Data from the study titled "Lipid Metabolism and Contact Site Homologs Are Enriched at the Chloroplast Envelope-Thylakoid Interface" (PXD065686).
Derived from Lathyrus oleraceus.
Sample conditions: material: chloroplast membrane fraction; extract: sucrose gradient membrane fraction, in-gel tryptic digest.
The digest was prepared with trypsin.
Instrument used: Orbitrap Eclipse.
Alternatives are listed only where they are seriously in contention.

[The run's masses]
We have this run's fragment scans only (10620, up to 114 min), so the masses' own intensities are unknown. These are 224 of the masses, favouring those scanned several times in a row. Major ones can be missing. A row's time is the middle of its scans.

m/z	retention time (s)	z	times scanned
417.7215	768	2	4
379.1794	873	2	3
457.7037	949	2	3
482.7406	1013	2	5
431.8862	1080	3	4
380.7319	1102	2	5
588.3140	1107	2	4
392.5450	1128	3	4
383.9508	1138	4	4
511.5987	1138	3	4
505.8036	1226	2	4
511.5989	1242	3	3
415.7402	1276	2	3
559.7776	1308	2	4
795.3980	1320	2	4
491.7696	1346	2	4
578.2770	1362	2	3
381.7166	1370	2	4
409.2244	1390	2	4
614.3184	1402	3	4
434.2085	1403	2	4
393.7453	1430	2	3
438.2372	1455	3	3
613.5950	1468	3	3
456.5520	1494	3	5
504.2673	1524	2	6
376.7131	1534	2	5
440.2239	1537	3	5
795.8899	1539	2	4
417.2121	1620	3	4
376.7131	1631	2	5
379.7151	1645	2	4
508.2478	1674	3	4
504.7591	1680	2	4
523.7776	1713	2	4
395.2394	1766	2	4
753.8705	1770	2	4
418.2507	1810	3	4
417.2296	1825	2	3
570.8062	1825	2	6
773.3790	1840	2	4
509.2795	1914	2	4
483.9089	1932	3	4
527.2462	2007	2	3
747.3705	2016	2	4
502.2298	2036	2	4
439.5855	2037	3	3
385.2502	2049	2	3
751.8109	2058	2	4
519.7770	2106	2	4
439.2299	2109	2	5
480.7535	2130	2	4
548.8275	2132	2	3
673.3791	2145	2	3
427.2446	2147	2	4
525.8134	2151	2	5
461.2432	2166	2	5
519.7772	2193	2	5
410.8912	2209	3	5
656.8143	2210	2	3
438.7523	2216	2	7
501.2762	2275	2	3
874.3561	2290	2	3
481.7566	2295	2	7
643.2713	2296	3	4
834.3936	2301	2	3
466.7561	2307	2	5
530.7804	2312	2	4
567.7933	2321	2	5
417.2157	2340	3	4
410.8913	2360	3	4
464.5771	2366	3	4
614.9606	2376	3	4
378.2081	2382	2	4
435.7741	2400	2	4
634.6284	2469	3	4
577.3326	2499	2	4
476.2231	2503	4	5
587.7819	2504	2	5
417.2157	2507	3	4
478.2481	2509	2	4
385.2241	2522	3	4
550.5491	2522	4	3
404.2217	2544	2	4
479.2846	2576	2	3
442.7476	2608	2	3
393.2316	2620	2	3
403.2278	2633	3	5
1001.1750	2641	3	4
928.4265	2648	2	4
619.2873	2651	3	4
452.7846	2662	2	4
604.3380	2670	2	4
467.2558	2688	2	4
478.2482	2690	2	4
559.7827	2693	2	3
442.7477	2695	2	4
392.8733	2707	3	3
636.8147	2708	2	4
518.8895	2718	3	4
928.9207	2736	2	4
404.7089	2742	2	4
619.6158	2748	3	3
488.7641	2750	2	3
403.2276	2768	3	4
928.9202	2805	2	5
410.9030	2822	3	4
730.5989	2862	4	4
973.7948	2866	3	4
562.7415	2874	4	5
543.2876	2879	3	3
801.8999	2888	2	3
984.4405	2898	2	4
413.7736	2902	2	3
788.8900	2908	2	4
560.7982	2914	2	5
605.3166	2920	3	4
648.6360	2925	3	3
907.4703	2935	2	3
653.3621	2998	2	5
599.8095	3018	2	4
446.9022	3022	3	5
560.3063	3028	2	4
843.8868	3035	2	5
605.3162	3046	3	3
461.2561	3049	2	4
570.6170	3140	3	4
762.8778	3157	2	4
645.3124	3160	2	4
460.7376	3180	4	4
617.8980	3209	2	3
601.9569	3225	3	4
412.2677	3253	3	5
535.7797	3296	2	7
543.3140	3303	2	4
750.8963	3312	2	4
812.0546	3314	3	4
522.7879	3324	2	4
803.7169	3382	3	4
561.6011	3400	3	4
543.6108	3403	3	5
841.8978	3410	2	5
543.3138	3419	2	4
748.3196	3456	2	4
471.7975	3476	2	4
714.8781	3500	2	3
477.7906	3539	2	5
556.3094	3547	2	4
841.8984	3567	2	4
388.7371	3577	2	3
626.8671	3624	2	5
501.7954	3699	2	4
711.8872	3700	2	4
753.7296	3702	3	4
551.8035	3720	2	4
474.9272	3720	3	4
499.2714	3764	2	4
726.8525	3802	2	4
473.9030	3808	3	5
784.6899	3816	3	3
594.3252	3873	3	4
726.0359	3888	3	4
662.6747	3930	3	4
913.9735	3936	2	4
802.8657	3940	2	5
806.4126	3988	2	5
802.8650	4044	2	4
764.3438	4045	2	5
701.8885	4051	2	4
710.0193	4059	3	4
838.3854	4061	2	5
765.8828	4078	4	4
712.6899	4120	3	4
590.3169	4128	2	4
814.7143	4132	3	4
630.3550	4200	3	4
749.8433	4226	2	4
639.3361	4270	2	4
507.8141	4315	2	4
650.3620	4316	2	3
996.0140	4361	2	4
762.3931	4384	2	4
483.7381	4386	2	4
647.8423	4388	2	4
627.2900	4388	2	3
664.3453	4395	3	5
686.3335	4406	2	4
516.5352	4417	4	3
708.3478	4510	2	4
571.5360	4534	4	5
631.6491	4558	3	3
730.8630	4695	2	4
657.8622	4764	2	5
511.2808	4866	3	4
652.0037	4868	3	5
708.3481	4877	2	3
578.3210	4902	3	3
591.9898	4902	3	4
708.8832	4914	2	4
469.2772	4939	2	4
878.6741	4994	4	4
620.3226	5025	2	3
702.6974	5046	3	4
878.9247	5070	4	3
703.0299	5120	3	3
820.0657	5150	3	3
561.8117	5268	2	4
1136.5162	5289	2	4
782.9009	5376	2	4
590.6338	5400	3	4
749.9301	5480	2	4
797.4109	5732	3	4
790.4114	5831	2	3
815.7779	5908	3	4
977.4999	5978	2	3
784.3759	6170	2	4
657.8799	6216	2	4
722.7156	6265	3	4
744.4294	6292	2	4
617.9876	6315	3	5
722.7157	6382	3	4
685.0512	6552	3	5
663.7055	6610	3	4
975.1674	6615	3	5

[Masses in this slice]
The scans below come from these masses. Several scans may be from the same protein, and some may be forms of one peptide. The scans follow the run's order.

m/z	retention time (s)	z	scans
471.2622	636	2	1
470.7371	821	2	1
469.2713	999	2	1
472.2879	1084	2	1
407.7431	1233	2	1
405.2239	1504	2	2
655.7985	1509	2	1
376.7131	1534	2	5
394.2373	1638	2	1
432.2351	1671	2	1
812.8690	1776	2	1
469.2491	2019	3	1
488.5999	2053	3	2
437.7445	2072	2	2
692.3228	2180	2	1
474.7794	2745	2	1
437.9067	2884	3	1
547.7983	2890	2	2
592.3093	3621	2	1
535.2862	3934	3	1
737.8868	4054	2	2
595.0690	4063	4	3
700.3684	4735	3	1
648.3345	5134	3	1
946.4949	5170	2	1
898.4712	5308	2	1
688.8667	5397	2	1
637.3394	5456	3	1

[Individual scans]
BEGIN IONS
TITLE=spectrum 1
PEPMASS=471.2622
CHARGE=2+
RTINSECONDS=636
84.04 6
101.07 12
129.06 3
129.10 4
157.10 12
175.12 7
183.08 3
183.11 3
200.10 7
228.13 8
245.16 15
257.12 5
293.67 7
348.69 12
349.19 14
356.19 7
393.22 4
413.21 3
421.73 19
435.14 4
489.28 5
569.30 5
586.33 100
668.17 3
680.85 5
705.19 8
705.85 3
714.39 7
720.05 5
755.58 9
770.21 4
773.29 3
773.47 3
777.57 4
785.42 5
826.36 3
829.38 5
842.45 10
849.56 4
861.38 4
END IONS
Likeliest peptide: VGAQPGKER (very strong, 99%)
Protein: peptidylprolyl isomerase (KIW84_050279, A0A9D4WL78)
Marked peaks: {"E-18 immonium": 84.04, "Q immonium": 101.07, "internal GA": 129.06, "a2": 129.10, "b2": 157.10, "y1": 175.12, "internal AQ": 200.10, "b3": 228.13, "internal GAQ": 257.12, "y5(2+)": 293.67, "y6-18(2+)": 348.69, "y6-17(2+)": 349.19, "b4": 356.19, "y7(2+)": 393.22, "y8-17(2+)": 413.21, "y8(2+)": 421.73, "y4": 489.28, "y5-17": 569.30, "y5": 586.33, "y6": 714.39, "y7": 785.42, "y8": 842.45}

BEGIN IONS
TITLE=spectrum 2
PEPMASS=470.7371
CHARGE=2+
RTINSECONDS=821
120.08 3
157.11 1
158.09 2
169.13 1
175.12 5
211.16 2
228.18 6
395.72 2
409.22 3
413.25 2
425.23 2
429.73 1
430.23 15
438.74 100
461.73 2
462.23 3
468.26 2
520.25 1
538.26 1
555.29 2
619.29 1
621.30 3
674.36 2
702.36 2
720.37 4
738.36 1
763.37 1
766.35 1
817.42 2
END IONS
Likeliest peptide: RVM[+15.9949]ESFR (very strong, 99%)
Protein: PsbP domain-containing protein 1 (KIW84_030677, A0A9D5AUA0)
Marked peaks: {"F immonium": 120.08, "y1-18": 157.11, "y1-17": 158.09, "y1": 175.12, "a2": 228.18, "y3": 409.22, "prec-64(2+)": 438.74, "prec-18(2+)": 461.73, "prec-17(2+)": 462.23, "b4-64": 468.26, "y4-18": 520.25, "y4": 538.26, "b5-64": 555.29, "b5": 619.29, "y5-64": 621.30, "b6-64": 702.36, "y6-64": 720.37, "a6": 738.36, "b6": 766.35}

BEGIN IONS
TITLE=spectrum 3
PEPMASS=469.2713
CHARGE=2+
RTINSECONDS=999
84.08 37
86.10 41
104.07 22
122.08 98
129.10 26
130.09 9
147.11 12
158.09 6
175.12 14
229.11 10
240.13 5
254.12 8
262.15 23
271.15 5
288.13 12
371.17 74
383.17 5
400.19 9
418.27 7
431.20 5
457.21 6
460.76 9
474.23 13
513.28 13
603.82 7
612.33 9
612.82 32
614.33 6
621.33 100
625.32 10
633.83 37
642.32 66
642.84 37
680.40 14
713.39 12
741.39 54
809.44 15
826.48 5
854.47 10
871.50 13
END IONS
Likeliest peptide: KEYVSALK (strong, 90%)
Protein: Tetratricopeptide repeat domain-containing protein pyg7 (KIW84_065046, A0A9D5A6Y0)
Marked peaks: {"K-17 immonium": 84.08, "L/I immonium": 86.10, "y1-18": 129.10, "y1-17": 130.09, "y1": 147.11, "b2-18": 240.13, "y4": 418.27, "prec-17(2+)": 460.76, "y6": 680.40, "y7": 809.44}

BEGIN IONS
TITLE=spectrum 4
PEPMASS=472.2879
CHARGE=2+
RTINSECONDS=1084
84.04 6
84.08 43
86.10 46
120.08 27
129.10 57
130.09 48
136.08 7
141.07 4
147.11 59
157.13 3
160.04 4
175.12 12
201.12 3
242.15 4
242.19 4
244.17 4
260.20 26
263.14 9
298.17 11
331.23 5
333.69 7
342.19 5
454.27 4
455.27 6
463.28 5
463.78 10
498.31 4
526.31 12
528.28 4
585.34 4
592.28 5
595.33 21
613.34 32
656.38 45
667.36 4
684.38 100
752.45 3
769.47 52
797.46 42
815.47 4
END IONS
Likeliest peptide: RNALASALK (very strong, 99%)
Protein: non-specific serine/threonine protein kinase (KIW84_022900, A0A9D5B780)
Marked peaks: {"K-17 immonium": 84.08, "L/I immonium": 86.10, "y1-18": 129.10, "y1-17": 130.09, "y1": 147.11, "y4-17(2+)": 201.12, "y2-18": 242.19, "y2": 260.20, "b6-18(2+)": 298.17, "y3": 331.23, "b7-18(2+)": 333.69, "b3": 342.19, "b4": 455.27, "prec-18(2+)": 463.28, "prec-17(2+)": 463.78, "a5": 498.31, "b5": 526.31, "a6": 585.34, "b6-18": 595.33, "b6": 613.34, "a7": 656.38, "b7-17": 667.36, "b7": 684.38, "a8": 769.47, "b8": 797.46}

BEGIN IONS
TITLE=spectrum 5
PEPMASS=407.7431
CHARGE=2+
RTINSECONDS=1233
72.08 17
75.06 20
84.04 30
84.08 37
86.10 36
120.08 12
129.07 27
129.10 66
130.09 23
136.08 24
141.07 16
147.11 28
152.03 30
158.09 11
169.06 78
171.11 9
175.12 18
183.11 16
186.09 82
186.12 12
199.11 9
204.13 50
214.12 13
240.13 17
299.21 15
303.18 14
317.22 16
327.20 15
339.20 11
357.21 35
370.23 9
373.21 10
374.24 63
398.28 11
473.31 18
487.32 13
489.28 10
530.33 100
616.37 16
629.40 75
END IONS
Likeliest peptide: GQVGVGLGK (very strong, 99%)
Protein: Small ribosomal subunit protein uS5c (KIW84_072995, A0A9D4ZVY5)
Marked peaks: {"V immonium": 72.08, "Q-17 immonium": 84.04, "K-17 immonium": 84.08, "L/I immonium": 86.10, "y1-18": 129.10, "y1-17": 130.09, "y1": 147.11, "a2": 158.09, "b2-17": 169.06, "internal GL": 171.11, "b2": 186.09, "y2-18": 186.12, "y2": 204.13, "internal GVG": 214.12, "y3-18": 299.21, "y3": 317.22, "internal GVGL": 327.20, "y4-17": 357.21, "y4": 374.24, "y5": 473.31, "y6": 530.33, "y7": 629.40}

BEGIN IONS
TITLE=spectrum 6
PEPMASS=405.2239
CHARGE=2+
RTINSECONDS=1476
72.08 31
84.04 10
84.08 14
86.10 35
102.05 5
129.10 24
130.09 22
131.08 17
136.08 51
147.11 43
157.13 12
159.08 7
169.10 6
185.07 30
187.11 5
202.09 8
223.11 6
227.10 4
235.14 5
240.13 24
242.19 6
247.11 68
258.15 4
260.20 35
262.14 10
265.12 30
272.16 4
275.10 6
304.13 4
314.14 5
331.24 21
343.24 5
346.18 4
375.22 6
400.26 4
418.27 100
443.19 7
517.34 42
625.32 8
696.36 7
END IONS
Likeliest peptide: EYVSALK (very strong, 99%)
Protein: Tetratricopeptide repeat domain-containing protein pyg7 (KIW84_065046, A0A9D5A6Y0)
Marked peaks: {"V immonium": 72.08, "E-18 immonium": 84.04, "K-17 immonium": 84.08, "L/I immonium": 86.10, "a1": 102.05, "y1-18": 129.10, "y1-17": 130.09, "internal SA-28": 131.08, "Y immonium": 136.08, "y1": 147.11, "internal SA": 159.08, "internal VS-18": 169.10, "internal VS": 187.11, "internal VSA-18": 240.13, "y2-18": 242.19, "internal VSA": 258.15, "y2": 260.20, "a2": 265.12, "internal SAL": 272.16, "b2-18": 275.10, "y3": 331.24, "y4": 418.27, "y5": 517.34}

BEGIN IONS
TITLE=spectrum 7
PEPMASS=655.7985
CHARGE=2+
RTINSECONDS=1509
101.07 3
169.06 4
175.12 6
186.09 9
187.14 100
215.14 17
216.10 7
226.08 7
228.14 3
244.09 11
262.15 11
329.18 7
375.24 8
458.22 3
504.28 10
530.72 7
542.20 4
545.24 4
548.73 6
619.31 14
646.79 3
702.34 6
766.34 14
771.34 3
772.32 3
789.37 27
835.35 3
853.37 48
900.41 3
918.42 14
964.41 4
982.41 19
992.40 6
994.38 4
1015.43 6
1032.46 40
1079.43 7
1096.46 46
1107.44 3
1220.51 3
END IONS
Likeliest peptide: TLNESM[+15.9949]DELSR (very strong, 99%)
Protein: non-specific serine/threonine protein kinase (KIW84_022900, A0A9D5B780)
Marked peaks: {"y1": 175.12, "a2": 187.14, "b2": 215.14, "internal NE-28": 216.10, "internal NE-18": 226.08, "internal LN": 228.14, "internal NE": 244.09, "y2": 262.15, "b3": 329.18, "y3": 375.24, "b4": 458.22, "y4": 504.28, "y9(2+)": 548.73, "y5": 619.31, "prec-18(2+)": 646.79, "y6-64": 702.34, "y6": 766.34, "y7-64": 789.37, "y7-18": 835.35, "y7": 853.37, "y8-64": 918.42, "y8-18": 964.41, "y8": 982.41, "y9-64": 1032.46, "y9-17": 1079.43, "y9": 1096.46}

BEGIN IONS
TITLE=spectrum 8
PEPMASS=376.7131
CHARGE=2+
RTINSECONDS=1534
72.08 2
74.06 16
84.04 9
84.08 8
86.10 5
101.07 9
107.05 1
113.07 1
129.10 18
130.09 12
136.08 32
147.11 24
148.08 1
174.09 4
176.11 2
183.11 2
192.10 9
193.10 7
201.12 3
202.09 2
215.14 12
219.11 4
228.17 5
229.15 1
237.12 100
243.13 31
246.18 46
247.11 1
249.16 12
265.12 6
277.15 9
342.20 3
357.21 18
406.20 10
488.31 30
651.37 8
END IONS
Likeliest peptide: not identified

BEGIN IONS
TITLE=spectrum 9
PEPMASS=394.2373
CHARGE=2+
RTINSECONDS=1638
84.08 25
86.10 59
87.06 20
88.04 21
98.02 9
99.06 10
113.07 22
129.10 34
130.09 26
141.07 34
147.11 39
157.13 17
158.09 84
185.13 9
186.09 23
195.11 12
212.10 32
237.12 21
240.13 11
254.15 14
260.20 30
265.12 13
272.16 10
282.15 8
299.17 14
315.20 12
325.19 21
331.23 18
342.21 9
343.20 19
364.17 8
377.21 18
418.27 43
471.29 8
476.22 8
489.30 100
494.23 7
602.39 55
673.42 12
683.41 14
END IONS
Relative to scan 4, the neutral mass is about 156.10 Da lighter. Recurring here: scan 4's y1, y2 and y3. Moved by the same mass: that scan's b3 to 186.09 (b2 here), b4 to 299.17 (b3 here).
Likeliest peptide: NALASALK (very strong, 99%)
Protein: non-specific serine/threonine protein kinase (KIW84_022900, A0A9D5B780)
Marked peaks: {"K-17 immonium": 84.08, "L/I immonium": 86.10, "a1": 87.06, "y1-18": 129.10, "y1-17": 130.09, "y1": 147.11, "internal AL-28": 157.13, "a2": 158.09, "internal AL": 185.13, "b2": 186.09, "internal LAS-18": 254.15, "y2": 260.20, "internal LAS": 272.16, "b3-17": 282.15, "b3": 299.17, "y3": 331.23, "internal ALAS": 343.20, "y4": 418.27, "y5-18": 471.29, "y5": 489.30, "y6": 602.39, "y7": 673.42}

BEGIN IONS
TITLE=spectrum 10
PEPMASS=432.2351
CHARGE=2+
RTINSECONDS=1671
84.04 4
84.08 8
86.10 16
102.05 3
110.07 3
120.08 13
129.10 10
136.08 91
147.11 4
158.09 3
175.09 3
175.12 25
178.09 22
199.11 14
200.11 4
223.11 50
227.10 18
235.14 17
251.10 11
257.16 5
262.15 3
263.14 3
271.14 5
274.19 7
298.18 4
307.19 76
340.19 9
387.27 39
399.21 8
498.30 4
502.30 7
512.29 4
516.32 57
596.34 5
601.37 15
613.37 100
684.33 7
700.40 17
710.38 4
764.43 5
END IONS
Likeliest peptide: YSPEIVR (very strong, 99%)
Protein: Protein ACTIVITY OF BC1 COMPLEX KINASE 1 (KIW84_060889, A0A9D4W2N7)
Marked peaks: {"E-18 immonium": 84.04, "L/I immonium": 86.10, "E immonium": 102.05, "Y immonium": 136.08, "y1-17": 158.09, "y1": 175.12, "internal PE-28": 199.11, "a2": 223.11, "internal PE": 227.10, "b2": 251.10, "y2-17": 257.16, "y2": 274.19, "y5-18(2+)": 298.18, "y5(2+)": 307.19, "internal PEI": 340.19, "y3": 387.27, "y4-18": 498.30, "y4": 516.32, "y5-17": 596.34, "y5": 613.37, "y6": 700.40}

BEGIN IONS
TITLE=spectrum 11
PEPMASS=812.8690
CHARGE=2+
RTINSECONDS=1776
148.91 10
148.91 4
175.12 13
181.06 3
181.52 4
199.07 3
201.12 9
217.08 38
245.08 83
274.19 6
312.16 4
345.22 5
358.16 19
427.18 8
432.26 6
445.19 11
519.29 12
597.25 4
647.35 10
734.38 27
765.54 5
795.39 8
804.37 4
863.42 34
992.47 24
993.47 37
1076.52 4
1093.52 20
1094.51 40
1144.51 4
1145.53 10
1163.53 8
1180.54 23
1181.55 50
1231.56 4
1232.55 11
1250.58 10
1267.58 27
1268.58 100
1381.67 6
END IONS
Likeliest peptide: DEISSTEESQSSAVR (very strong, 99%)
Protein: Thylakoid membrane protein TERC, chloroplastic (KIW84_061880, A0A9D4W3N4)
Marked peaks: {"y1": 175.12, "internal IS": 201.12, "a2": 217.08, "b2": 245.08, "y2": 274.19, "y3": 345.22, "b3": 358.16, "b4-18": 427.18, "y4": 432.26, "b4": 445.19, "y5": 519.29, "y6": 647.35, "y7": 734.38, "y8": 863.42, "y9": 992.47, "y10": 1093.52, "y11": 1180.54, "y12": 1267.58}

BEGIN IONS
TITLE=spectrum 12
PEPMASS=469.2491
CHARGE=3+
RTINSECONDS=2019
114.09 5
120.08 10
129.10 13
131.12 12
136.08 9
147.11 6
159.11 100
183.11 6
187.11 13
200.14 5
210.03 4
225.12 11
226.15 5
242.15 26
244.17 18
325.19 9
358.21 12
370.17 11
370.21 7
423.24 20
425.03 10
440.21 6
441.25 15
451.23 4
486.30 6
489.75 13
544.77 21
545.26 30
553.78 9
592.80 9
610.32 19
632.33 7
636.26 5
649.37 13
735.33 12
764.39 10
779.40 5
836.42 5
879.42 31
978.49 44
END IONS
Likeliest peptide: SVLQVDDYKNPK (very strong, 99%)
Protein: Mitochondrial carnitine/acylcarnitine carrier-like protein (KIW84_023946, A0A9D5B751)
Marked peaks: {"y1-18": 129.10, "Y immonium": 136.08, "y1": 147.11, "a2": 159.11, "b2": 187.11, "y2-18": 226.15, "internal LQ": 242.15, "y2": 244.17, "y5(2+)": 325.19, "y3": 358.21, "y7(2+)": 440.21, "y4": 486.30, "y8(2+)": 489.75, "y9-18(2+)": 544.77, "y9-17(2+)": 545.26, "y9(2+)": 553.78, "y10(2+)": 610.32, "y5": 649.37, "y6": 764.39, "y7": 879.42, "y8": 978.49}

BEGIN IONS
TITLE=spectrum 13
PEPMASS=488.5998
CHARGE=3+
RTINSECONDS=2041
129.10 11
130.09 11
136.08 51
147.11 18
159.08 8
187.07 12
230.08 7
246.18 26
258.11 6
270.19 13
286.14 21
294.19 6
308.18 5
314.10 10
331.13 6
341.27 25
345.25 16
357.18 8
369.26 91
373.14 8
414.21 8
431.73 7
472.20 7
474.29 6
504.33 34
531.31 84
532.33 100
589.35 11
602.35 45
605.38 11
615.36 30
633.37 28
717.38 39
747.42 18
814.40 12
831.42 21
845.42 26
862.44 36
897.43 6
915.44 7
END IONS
Likeliest peptide: RLVYTNDAGEVVK (very strong, 99%)
Protein: Ferredoxin--NADP reductase, leaf isozyme, chloroplastic (PETH, P10933)
Marked peaks: {"y1-18": 129.10, "y1-17": 130.09, "Y immonium": 136.08, "y1": 147.11, "internal DA-28": 159.08, "internal DA": 187.07, "internal ND": 230.08, "y2": 246.18, "internal AGE": 258.11, "b2": 270.19, "internal GEV": 286.14, "b5-18(2+)": 308.18, "internal TND": 331.13, "a3": 341.27, "y3": 345.25, "internal AGEV": 357.18, "b3": 369.26, "internal DAGE": 373.14, "b7(2+)": 431.73, "y4": 474.29, "a4": 504.33, "y5": 531.31, "b4": 532.33, "y6": 602.35, "a5": 605.38, "b5-18": 615.36, "b5": 633.37, "y7": 717.38, "b6": 747.42, "y8-17": 814.40, "y8": 831.42, "b7-17": 845.42, "b7": 862.44, "y9-17": 915.44}

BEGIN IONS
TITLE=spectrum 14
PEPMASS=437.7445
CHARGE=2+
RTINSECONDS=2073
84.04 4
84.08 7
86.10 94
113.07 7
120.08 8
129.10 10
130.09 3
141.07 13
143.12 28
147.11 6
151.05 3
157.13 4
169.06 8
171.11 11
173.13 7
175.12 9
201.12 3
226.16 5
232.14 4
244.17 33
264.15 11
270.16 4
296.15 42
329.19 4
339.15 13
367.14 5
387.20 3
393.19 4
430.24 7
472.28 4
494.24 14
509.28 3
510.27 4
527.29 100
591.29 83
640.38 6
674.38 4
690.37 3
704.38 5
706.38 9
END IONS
Likeliest peptide: GLIPTM[+15.9949]AR (very strong, 99%)
Protein: Mitochondrial carnitine/acylcarnitine carrier-like protein (KIW84_023946, A0A9D5B751)
Marked peaks: {"L/I immonium": 86.10, "a2": 143.12, "b2": 171.11, "y1": 175.12, "y5-64(2+)": 264.15, "y5(2+)": 296.15, "y3-64": 329.19, "y3": 393.19, "y4-64": 430.24, "y4": 494.24, "y5-64": 527.29, "y5": 591.29, "y6-64": 640.38, "y6": 704.38}

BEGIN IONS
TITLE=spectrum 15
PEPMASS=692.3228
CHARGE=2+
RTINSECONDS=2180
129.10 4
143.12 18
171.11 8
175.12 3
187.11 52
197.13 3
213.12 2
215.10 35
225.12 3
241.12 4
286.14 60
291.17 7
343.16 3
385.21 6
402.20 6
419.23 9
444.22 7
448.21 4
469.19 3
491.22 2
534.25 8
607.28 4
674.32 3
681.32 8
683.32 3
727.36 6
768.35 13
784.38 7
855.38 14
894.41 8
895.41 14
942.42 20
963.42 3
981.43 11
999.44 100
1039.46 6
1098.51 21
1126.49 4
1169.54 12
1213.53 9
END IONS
Likeliest peptide: DVAVGSSSFDQSGK (very strong, 99%)
Protein: Uncharacterized protein (KIW84_050406, A0A9D5AC14)
Marked peaks: {"y1-18": 129.10, "internal VA-28": 143.12, "internal VA": 171.11, "a2": 187.11, "b2": 215.10, "b3": 286.14, "y3": 291.17, "b4": 385.21, "y4-17": 402.20, "y4": 419.23, "y10-18(2+)": 491.22, "y5": 534.25, "y6": 681.32, "prec-18(2+)": 683.32, "y7": 768.35, "y8": 855.38, "y9": 942.42, "y10-18": 981.43, "y10": 999.44, "y11": 1098.51, "y12": 1169.54}

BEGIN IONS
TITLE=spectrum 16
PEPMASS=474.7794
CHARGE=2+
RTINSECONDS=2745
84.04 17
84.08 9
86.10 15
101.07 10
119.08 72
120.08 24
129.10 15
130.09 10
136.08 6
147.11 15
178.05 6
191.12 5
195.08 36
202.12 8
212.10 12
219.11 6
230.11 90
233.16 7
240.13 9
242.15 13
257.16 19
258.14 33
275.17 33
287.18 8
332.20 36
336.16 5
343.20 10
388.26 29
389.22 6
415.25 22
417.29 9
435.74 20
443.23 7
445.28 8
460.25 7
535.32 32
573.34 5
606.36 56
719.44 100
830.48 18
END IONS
Likeliest peptide: TQLAFIQK (very strong, 99%)
Protein: Uncharacterized protein (KIW84_010008, A0A9D4YK10)
Marked peaks: {"Q-17 immonium": 84.04, "K-17 immonium": 84.08, "L/I immonium": 86.10, "Q immonium": 101.07, "F immonium": 120.08, "y1-18": 129.10, "y1-17": 130.09, "y1": 147.11, "internal AF-28": 191.12, "a2": 202.12, "b2-18": 212.10, "internal AF": 219.11, "b2": 230.11, "internal QL": 242.15, "y2-18": 257.16, "y2-17": 258.14, "y2": 275.17, "internal LAF": 332.20, "b3": 343.20, "y3": 388.26, "internal FIQ": 389.22, "internal LAFI": 445.28, "internal QLAF": 460.25, "y4": 535.32, "y5": 606.36, "y6": 719.44, "y7-17": 830.48}

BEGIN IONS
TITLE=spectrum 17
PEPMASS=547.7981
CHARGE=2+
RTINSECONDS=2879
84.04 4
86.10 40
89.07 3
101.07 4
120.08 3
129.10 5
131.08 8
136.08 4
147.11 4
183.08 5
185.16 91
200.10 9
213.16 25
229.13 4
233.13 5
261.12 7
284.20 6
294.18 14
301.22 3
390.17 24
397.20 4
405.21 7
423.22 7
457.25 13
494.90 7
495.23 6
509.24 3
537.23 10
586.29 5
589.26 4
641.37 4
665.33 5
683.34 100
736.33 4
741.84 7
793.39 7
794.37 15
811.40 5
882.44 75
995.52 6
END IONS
Likeliest peptide: VIAQPYEFK (very strong, 99%)
Protein: peptidylprolyl isomerase (KIW84_050279, A0A9D4WL78)
Marked peaks: {"E-18 immonium": 84.04, "L/I immonium": 86.10, "Q immonium": 101.07, "F immonium": 120.08, "y1-18": 129.10, "Y immonium": 136.08, "y1": 147.11, "a2": 185.16, "internal AQ": 200.10, "b2": 213.16, "internal PY-28": 233.13, "internal PY": 261.12, "b3": 284.20, "y2": 294.18, "internal PYE": 390.17, "y6-18(2+)": 397.20, "y3-18": 405.21, "y3": 423.22, "internal PYEF": 537.23, "y4": 586.29, "y5-18": 665.33, "y5": 683.34, "y6-18": 793.39, "y6-17": 794.37, "y6": 811.40, "y7": 882.44, "y8": 995.52}

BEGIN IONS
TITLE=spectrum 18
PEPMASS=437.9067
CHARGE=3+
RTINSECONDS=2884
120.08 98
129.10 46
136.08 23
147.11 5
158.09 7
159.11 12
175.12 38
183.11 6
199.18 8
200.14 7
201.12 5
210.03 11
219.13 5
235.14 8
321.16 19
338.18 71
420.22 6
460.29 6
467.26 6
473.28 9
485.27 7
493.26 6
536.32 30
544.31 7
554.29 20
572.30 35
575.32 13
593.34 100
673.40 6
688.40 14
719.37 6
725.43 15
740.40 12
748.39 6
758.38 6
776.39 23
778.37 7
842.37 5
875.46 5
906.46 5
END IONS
Likeliest peptide: KLGEGSFGVVYR (very strong, 99%)
Protein: non-specific serine/threonine protein kinase (KIW84_022900, A0A9D5B780)
Marked peaks: {"F immonium": 120.08, "Y immonium": 136.08, "y1-17": 158.09, "y1": 175.12, "y3(2+)": 219.13, "y2-17": 321.16, "y2": 338.18, "y3-17": 420.22, "b5-18": 467.26, "b5": 485.27, "y4": 536.32, "a6": 544.31, "b6-18": 554.29, "b6": 572.30, "y5": 593.34, "b7": 719.37, "a8": 748.39, "b8-18": 758.38, "b8": 776.39, "b9": 875.46}

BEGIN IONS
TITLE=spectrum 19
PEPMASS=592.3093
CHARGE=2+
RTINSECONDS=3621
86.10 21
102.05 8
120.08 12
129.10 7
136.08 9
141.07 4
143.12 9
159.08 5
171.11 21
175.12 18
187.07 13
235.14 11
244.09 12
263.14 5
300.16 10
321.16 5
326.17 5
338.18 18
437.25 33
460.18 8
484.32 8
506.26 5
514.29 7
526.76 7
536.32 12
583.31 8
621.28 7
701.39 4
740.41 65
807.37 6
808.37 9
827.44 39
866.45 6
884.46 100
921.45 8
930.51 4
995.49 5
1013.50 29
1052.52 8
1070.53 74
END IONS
Relative to scan 18, this peptide measures about 128.09 Da lighter. Recurring here: scan 18's y1, y2 and y4.
Likeliest peptide: LGEGSFGVVYR (very strong, 99%)
Protein: non-specific serine/threonine protein kinase (KIW84_022900, A0A9D5B780)
Marked peaks: {"L/I immonium": 86.10, "E immonium": 102.05, "F immonium": 120.08, "Y immonium": 136.08, "a2": 143.12, "internal GE-28": 159.08, "b2": 171.11, "y1": 175.12, "internal GE": 187.07, "internal VY-28": 235.14, "internal GEG": 244.09, "internal VY": 263.14, "b3": 300.16, "y2-17": 321.16, "y2": 338.18, "y3": 437.25, "y10-18(2+)": 526.76, "y4": 536.32, "prec-18(2+)": 583.31, "y6": 740.41, "y7": 827.44, "y8-18": 866.45, "y8": 884.46, "y9-18": 995.49, "y9": 1013.50, "y10-18": 1052.52, "y10": 1070.53}

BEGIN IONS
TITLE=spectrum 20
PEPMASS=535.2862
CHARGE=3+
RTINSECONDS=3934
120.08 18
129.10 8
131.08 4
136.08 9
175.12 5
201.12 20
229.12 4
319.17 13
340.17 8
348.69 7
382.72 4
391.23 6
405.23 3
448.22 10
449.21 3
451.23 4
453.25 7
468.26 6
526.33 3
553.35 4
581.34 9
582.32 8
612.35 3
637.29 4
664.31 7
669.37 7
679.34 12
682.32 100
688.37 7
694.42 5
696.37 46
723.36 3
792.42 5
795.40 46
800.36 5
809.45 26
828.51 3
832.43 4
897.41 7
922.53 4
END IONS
Likeliest peptide: DIKPQNIIFSEGSR (very strong, 99%)
Protein: non-specific serine/threonine protein kinase (KIW84_022900, A0A9D5B780)
Marked peaks: {"F immonium": 120.08, "y1": 175.12, "a2": 201.12, "b2": 229.12, "y3": 319.17, "b6(2+)": 348.69, "b7(2+)": 405.23, "y4": 448.22, "internal PQNI": 453.25, "internal KPQN": 468.26, "b5": 582.32, "y6-18": 664.31, "b6-17": 679.34, "y6": 682.32, "y12(2+)": 688.37, "b6": 696.37, "b7-17": 792.42, "y7": 795.40, "b7": 809.45, "b8": 922.53}

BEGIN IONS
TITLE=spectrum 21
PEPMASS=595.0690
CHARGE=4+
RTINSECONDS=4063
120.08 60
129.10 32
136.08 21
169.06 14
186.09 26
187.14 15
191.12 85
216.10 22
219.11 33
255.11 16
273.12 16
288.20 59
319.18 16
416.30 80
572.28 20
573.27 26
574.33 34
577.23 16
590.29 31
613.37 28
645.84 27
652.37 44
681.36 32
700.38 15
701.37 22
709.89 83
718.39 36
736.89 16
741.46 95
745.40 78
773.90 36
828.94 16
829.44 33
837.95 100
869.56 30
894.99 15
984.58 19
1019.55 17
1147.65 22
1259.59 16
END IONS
Likeliest peptide: AFVGNTIGQAN[+0.9840]GVYDKPLDLRK (very strong, 99%)
Protein: Thylakoid lumenal 17.4 kDa protein (KIW84_052352, A0A9D4WPU8)
Marked peaks: {"F immonium": 120.08, "y1-18": 129.10, "Y immonium": 136.08, "internal GQ": 186.09, "a2": 191.12, "internal NT": 216.10, "b2": 219.11, "internal GNT-18": 255.11, "internal GNT": 273.12, "y3": 416.30, "b6-18": 572.28, "b6-17": 573.27, "y9(2+)": 574.33, "b6": 590.29, "y11(2+)": 652.37, "y12-17(2+)": 701.37, "y12(2+)": 709.89, "y13-17(2+)": 736.89, "y6": 741.46, "y13(2+)": 745.40, "y15-18(2+)": 828.94, "y15-17(2+)": 829.44, "y15(2+)": 837.95, "y7": 869.56, "y8": 984.58, "y9": 1147.65}

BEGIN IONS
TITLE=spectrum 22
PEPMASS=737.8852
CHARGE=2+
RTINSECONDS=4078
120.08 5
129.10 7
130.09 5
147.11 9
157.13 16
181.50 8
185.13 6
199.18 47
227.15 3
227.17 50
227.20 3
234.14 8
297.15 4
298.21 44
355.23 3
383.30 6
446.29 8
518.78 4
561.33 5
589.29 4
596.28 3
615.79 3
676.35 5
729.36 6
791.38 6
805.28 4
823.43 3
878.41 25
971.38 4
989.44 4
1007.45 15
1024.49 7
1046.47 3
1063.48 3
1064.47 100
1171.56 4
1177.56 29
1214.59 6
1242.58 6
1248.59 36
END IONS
Likeliest peptide: no reliable match

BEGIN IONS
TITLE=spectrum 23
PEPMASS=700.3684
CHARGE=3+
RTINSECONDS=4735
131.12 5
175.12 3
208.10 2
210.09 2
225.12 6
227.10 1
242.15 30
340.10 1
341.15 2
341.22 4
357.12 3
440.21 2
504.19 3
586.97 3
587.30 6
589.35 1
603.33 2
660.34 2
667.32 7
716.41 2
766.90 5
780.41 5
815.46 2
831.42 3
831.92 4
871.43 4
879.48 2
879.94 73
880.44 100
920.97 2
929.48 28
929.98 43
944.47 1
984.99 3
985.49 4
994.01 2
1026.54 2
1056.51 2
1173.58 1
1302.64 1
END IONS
Likeliest peptide: LQVPENVFVEEENQLRR (very strong, 99%)
Protein: PsbP domain-containing protein 1 (KIW84_030677, A0A9D5AUA0)
Marked peaks: {"y1": 175.12, "b2-17": 225.12, "internal PE": 227.10, "b2": 242.15, "internal PEN": 341.15, "b3": 341.22, "internal VPEN": 440.21, "y14(3+)": 586.97, "y14(3+) 13C": 587.30, "y10(2+)": 660.34, "y12(2+)": 766.90, "y13(2+)": 831.42, "y13(2+) 13C": 831.92, "y14-17(2+)": 871.43, "y14(2+)": 879.94, "y14(2+) 13C": 880.44, "y15-17(2+)": 920.97, "y15(2+)": 929.48, "y15(2+) 13C": 929.98, "y16-17(2+)": 984.99, "y16-17(2+) 13C": 985.49, "y8-17": 1056.51, "y10-17": 1302.64}

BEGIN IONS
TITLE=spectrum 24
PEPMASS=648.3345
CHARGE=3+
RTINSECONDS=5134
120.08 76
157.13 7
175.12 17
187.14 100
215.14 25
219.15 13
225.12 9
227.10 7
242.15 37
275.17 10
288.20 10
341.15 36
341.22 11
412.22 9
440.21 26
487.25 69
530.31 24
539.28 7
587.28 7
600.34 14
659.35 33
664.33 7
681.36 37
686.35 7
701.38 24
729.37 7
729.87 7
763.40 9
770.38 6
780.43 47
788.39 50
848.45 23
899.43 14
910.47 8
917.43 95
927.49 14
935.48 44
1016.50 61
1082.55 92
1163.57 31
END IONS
Against scan 23, this peptide measures about 156.10 Da lighter. The peaks in common include scan 23's b2, b3 and y1.
Likeliest peptide: LQVPENVFVEEENQLR (very strong, 99%)
Protein: PsbP domain-containing protein 1 (KIW84_030677, A0A9D5AUA0)
Marked peaks: {"F immonium": 120.08, "y1": 175.12, "b2-17": 225.12, "internal PE": 227.10, "b2": 242.15, "y2": 288.20, "internal PEN": 341.15, "b3": 341.22, "internal VPEN": 440.21, "y4": 530.31, "internal PENVF": 587.28, "y5": 659.35, "b6-17": 664.33, "b6": 681.36, "internal PENVFV": 686.35, "b7-17": 763.40, "y6-18": 770.38, "b7": 780.43, "y6": 788.39, "y7-18": 899.43, "b8-17": 910.47, "y7": 917.43, "b8": 927.49, "y8": 1016.50, "y9": 1163.57}
Probably co-isolated: TIFSFTLPDQK (2+, m/z 648.85): b2 215.14, y2 275.17, y4 487.25, y5 600.34, y6 701.38, y7 848.45, y8 935.48, y9 1082.55

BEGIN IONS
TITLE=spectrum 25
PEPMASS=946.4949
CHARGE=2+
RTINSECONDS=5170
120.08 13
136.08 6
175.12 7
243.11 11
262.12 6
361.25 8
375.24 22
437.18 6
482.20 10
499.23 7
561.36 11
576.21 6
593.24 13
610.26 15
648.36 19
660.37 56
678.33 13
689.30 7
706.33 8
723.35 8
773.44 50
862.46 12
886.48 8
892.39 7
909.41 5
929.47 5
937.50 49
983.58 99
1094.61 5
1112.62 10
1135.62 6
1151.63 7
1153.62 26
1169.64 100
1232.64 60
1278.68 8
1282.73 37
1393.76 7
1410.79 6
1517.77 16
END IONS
Likeliest peptide: YGFNQIGEPLPDTVTLK (very strong, 99%)
Protein: Omega-6 fatty acid desaturase (KIW84_040250, A0A9D4X867)
Marked peaks: {"F immonium": 120.08, "Y immonium": 136.08, "internal NQ": 243.11, "internal FN": 262.12, "y3": 361.25, "b4": 482.20, "y5": 561.36, "b5-17": 593.24, "b5": 610.26, "b6": 723.35, "y7": 773.44, "b8-17": 892.39, "b8": 909.41, "prec-18(2+)": 937.50, "y9": 983.58, "y10-18": 1094.61, "y10": 1112.62, "y11-18": 1151.63, "y11": 1169.64, "y12": 1282.73, "y13-17": 1393.76, "y13": 1410.79}

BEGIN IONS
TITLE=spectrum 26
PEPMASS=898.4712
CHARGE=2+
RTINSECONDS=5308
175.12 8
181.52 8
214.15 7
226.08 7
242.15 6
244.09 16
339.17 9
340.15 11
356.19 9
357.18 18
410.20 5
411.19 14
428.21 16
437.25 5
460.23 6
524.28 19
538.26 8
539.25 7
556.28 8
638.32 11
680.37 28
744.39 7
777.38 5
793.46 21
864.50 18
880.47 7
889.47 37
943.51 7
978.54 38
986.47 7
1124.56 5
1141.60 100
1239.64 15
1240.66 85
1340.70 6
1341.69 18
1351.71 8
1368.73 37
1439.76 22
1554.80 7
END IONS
Likeliest peptide: QDLAQVYNALGVSYVR (very strong, 99%)
Protein: Tetratricopeptide repeat domain-containing protein pyg7 (KIW84_065046, A0A9D5A6Y0)
Marked peaks: {"y1": 175.12, "b2-18": 226.08, "internal ALG": 242.15, "b2": 244.09, "b3-18": 339.17, "b3-17": 340.15, "internal NALG": 356.19, "b3": 357.18, "b4-18": 410.20, "b4-17": 411.19, "b4": 428.21, "y3": 437.25, "y4": 524.28, "b5-18": 538.26, "b5-17": 539.25, "b6-17": 638.32, "y6": 680.37, "y7": 793.46, "y8": 864.50, "prec-18(2+)": 889.47, "y9": 978.54, "b9-17": 986.47, "y10": 1141.60, "y11": 1240.66, "b13-18": 1341.69, "y12-17": 1351.71, "y12": 1368.73, "y13": 1439.76}

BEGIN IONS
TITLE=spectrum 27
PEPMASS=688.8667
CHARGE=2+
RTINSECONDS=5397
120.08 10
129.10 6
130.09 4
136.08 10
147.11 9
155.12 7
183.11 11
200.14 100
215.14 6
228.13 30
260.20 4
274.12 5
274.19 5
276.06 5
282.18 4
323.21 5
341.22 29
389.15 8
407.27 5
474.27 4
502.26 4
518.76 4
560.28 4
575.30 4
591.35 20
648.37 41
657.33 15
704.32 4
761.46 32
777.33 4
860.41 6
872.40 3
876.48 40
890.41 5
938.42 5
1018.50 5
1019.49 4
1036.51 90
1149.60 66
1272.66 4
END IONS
Likeliest peptide: NLLC[+57.0215]DLGPSFIK (very strong, 99%)
Protein: Protein ACTIVITY OF BC1 COMPLEX KINASE 1 (KIW84_060889, A0A9D4W2N7)
Marked peaks: {"F immonium": 120.08, "y1-18": 129.10, "y1-17": 130.09, "y1": 147.11, "a2": 200.14, "b2": 228.13, "y2": 260.20, "internal LC[+57.0215]": 274.12, "internal C[+57.0215]D": 276.06, "b3-18": 323.21, "b3": 341.22, "internal LC[+57.0215]D": 389.15, "y3": 407.27, "y9(2+)": 518.76, "y10(2+)": 575.30, "y5": 591.35, "y6": 648.37, "y7": 761.46, "y8": 876.48, "y9-18": 1018.50, "y9-17": 1019.49, "y9": 1036.51, "y10": 1149.60}

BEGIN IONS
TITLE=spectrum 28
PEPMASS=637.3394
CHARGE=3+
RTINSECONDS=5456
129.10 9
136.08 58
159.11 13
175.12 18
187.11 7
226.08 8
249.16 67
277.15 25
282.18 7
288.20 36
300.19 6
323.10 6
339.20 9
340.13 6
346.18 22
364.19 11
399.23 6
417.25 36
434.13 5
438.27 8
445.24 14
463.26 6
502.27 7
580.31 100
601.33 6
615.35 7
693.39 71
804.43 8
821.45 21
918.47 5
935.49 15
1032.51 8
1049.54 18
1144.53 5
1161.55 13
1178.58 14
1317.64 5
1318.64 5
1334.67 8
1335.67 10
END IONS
Likeliest peptide: YLSVLGVENNQLYELR (very strong, 99%)
Protein: PsbP domain-containing protein 1 (KIW84_030677, A0A9D5AUA0)
Marked peaks: {"Y immonium": 136.08, "internal SV-28": 159.11, "y1": 175.12, "internal SV": 187.11, "a2": 249.16, "b2": 277.15, "internal LSV-18": 282.18, "y2": 288.20, "internal LSV": 300.19, "b3-18": 346.18, "b3": 364.19, "y3": 417.25, "b4-18": 445.24, "b4": 463.26, "y4": 580.31, "b6-18": 615.35, "y5": 693.39, "y6-17": 804.43, "y6": 821.45, "y7-17": 918.47, "y7": 935.49, "y8-17": 1032.51, "y8": 1049.54, "y9-17": 1161.55, "y9": 1178.58, "y11-17": 1317.64, "y11-17 13C": 1318.64, "y11": 1334.67, "y11 13C": 1335.67}

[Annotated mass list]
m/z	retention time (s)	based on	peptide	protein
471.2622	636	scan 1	VGAQPGKER	peptidylprolyl isomerase (A0A9D4WL78)
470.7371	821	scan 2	RVM[+15.9949]ESFR	PsbP domain-containing protein 1 (A0A9D5AUA0)
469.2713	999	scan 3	KEYVSALK	Tetratricopeptide repeat domain-containing protein pyg7 (A0A9D5A6Y0)
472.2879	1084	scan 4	RNALASALK	non-specific serine/threonine protein kinase (A0A9D5B780)
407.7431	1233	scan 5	GQVGVGLGK	Small ribosomal subunit protein uS5c (A0A9D4ZVY5)
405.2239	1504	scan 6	EYVSALK	Tetratricopeptide repeat domain-containing protein pyg7 (A0A9D5A6Y0)
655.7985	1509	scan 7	TLNESM[+15.9949]DELSR	non-specific serine/threonine protein kinase (A0A9D5B780)
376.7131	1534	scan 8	unknown	-
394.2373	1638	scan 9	NALASALK	non-specific serine/threonine protein kinase (A0A9D5B780)
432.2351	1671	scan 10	YSPEIVR	Protein ACTIVITY OF BC1 COMPLEX KINASE 1 (A0A9D4W2N7)
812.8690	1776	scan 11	DEISSTEESQSSAVR	Thylakoid membrane protein TERC, chloroplastic (A0A9D4W3N4)
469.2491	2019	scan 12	SVLQVDDYKNPK	Mitochondrial carnitine/acylcarnitine carrier-like protein (A0A9D5B751)
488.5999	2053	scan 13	RLVYTNDAGEVVK	PETH
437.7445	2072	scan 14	GLIPTM[+15.9949]AR	Mitochondrial carnitine/acylcarnitine carrier-like protein (A0A9D5B751)
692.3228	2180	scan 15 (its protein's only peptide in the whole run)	DVAVGSSSFDQSGK	Uncharacterized protein (A0A9D5AC14) (rests on one peptide)
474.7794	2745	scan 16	TQLAFIQK	Uncharacterized protein (A0A9D4YK10)
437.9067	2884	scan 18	KLGEGSFGVVYR	non-specific serine/threonine protein kinase (A0A9D5B780)
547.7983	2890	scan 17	VIAQPYEFK	peptidylprolyl isomerase (A0A9D4WL78)
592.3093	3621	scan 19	LGEGSFGVVYR	non-specific serine/threonine protein kinase (A0A9D5B780)
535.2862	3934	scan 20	DIKPQNIIFSEGSR	non-specific serine/threonine protein kinase (A0A9D5B780)
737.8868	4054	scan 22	unknown	-
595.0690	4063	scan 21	AFVGNTIGQAN[+0.9840]GVYDKPLDLRK	Thylakoid lumenal 17.4 kDa protein (A0A9D4WPU8)
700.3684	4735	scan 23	LQVPENVFVEEENQLRR	PsbP domain-containing protein 1 (A0A9D5AUA0)
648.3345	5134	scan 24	LQVPENVFVEEENQLR	PsbP domain-containing protein 1 (A0A9D5AUA0)
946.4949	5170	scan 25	YGFNQIGEPLPDTVTLK	Omega-6 fatty acid desaturase (A0A9D4X867)
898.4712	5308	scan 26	QDLAQVYNALGVSYVR	Tetratricopeptide repeat domain-containing protein pyg7 (A0A9D5A6Y0)
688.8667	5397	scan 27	NLLC[+57.0215]DLGPSFIK	Protein ACTIVITY OF BC1 COMPLEX KINASE 1 (A0A9D4W2N7)
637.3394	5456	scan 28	YLSVLGVENNQLYELR	PsbP domain-containing protein 1 (A0A9D5AUA0)

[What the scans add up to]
- Scans 1 and 17: 2 peptides of peptidylprolyl isomerase (KIW84_050279, A0A9D4WL78). These scans cover residues 149-166 of its 239 residues.
- Scans 2, 23, 24 and 28: 4 peptides of PsbP domain-containing protein 1 (KIW84_030677, A0A9D5AUA0). These scans cover residues 206-244 of its 250 residues.
- Scans 3, 6 and 26: 3 peptides of Tetratricopeptide repeat domain-containing protein pyg7 (KIW84_065046, A0A9D5A6Y0). These scans cover residues 224-239 and 275-282 of its 319 residues.
- Scans 4, 7, 9, 18, 19 and 20: 6 peptides of non-specific serine/threonine protein kinase (KIW84_022900, A0A9D5B780). These scans cover residues 152-163, 292-305, 534-542 and 550-560 of its 575 residues.
- Scans 10 and 27: 2 peptides of Protein ACTIVITY OF BC1 COMPLEX KINASE 1 (KIW84_060889, A0A9D4W2N7). These scans cover residues 79-85 and 138-149 of its 656 residues.
- Scans 12 and 14: 2 peptides of Mitochondrial carnitine/acylcarnitine carrier-like protein (KIW84_023946, A0A9D5B751). These scans cover residues 173-180 and 236-247 of its 297 residues.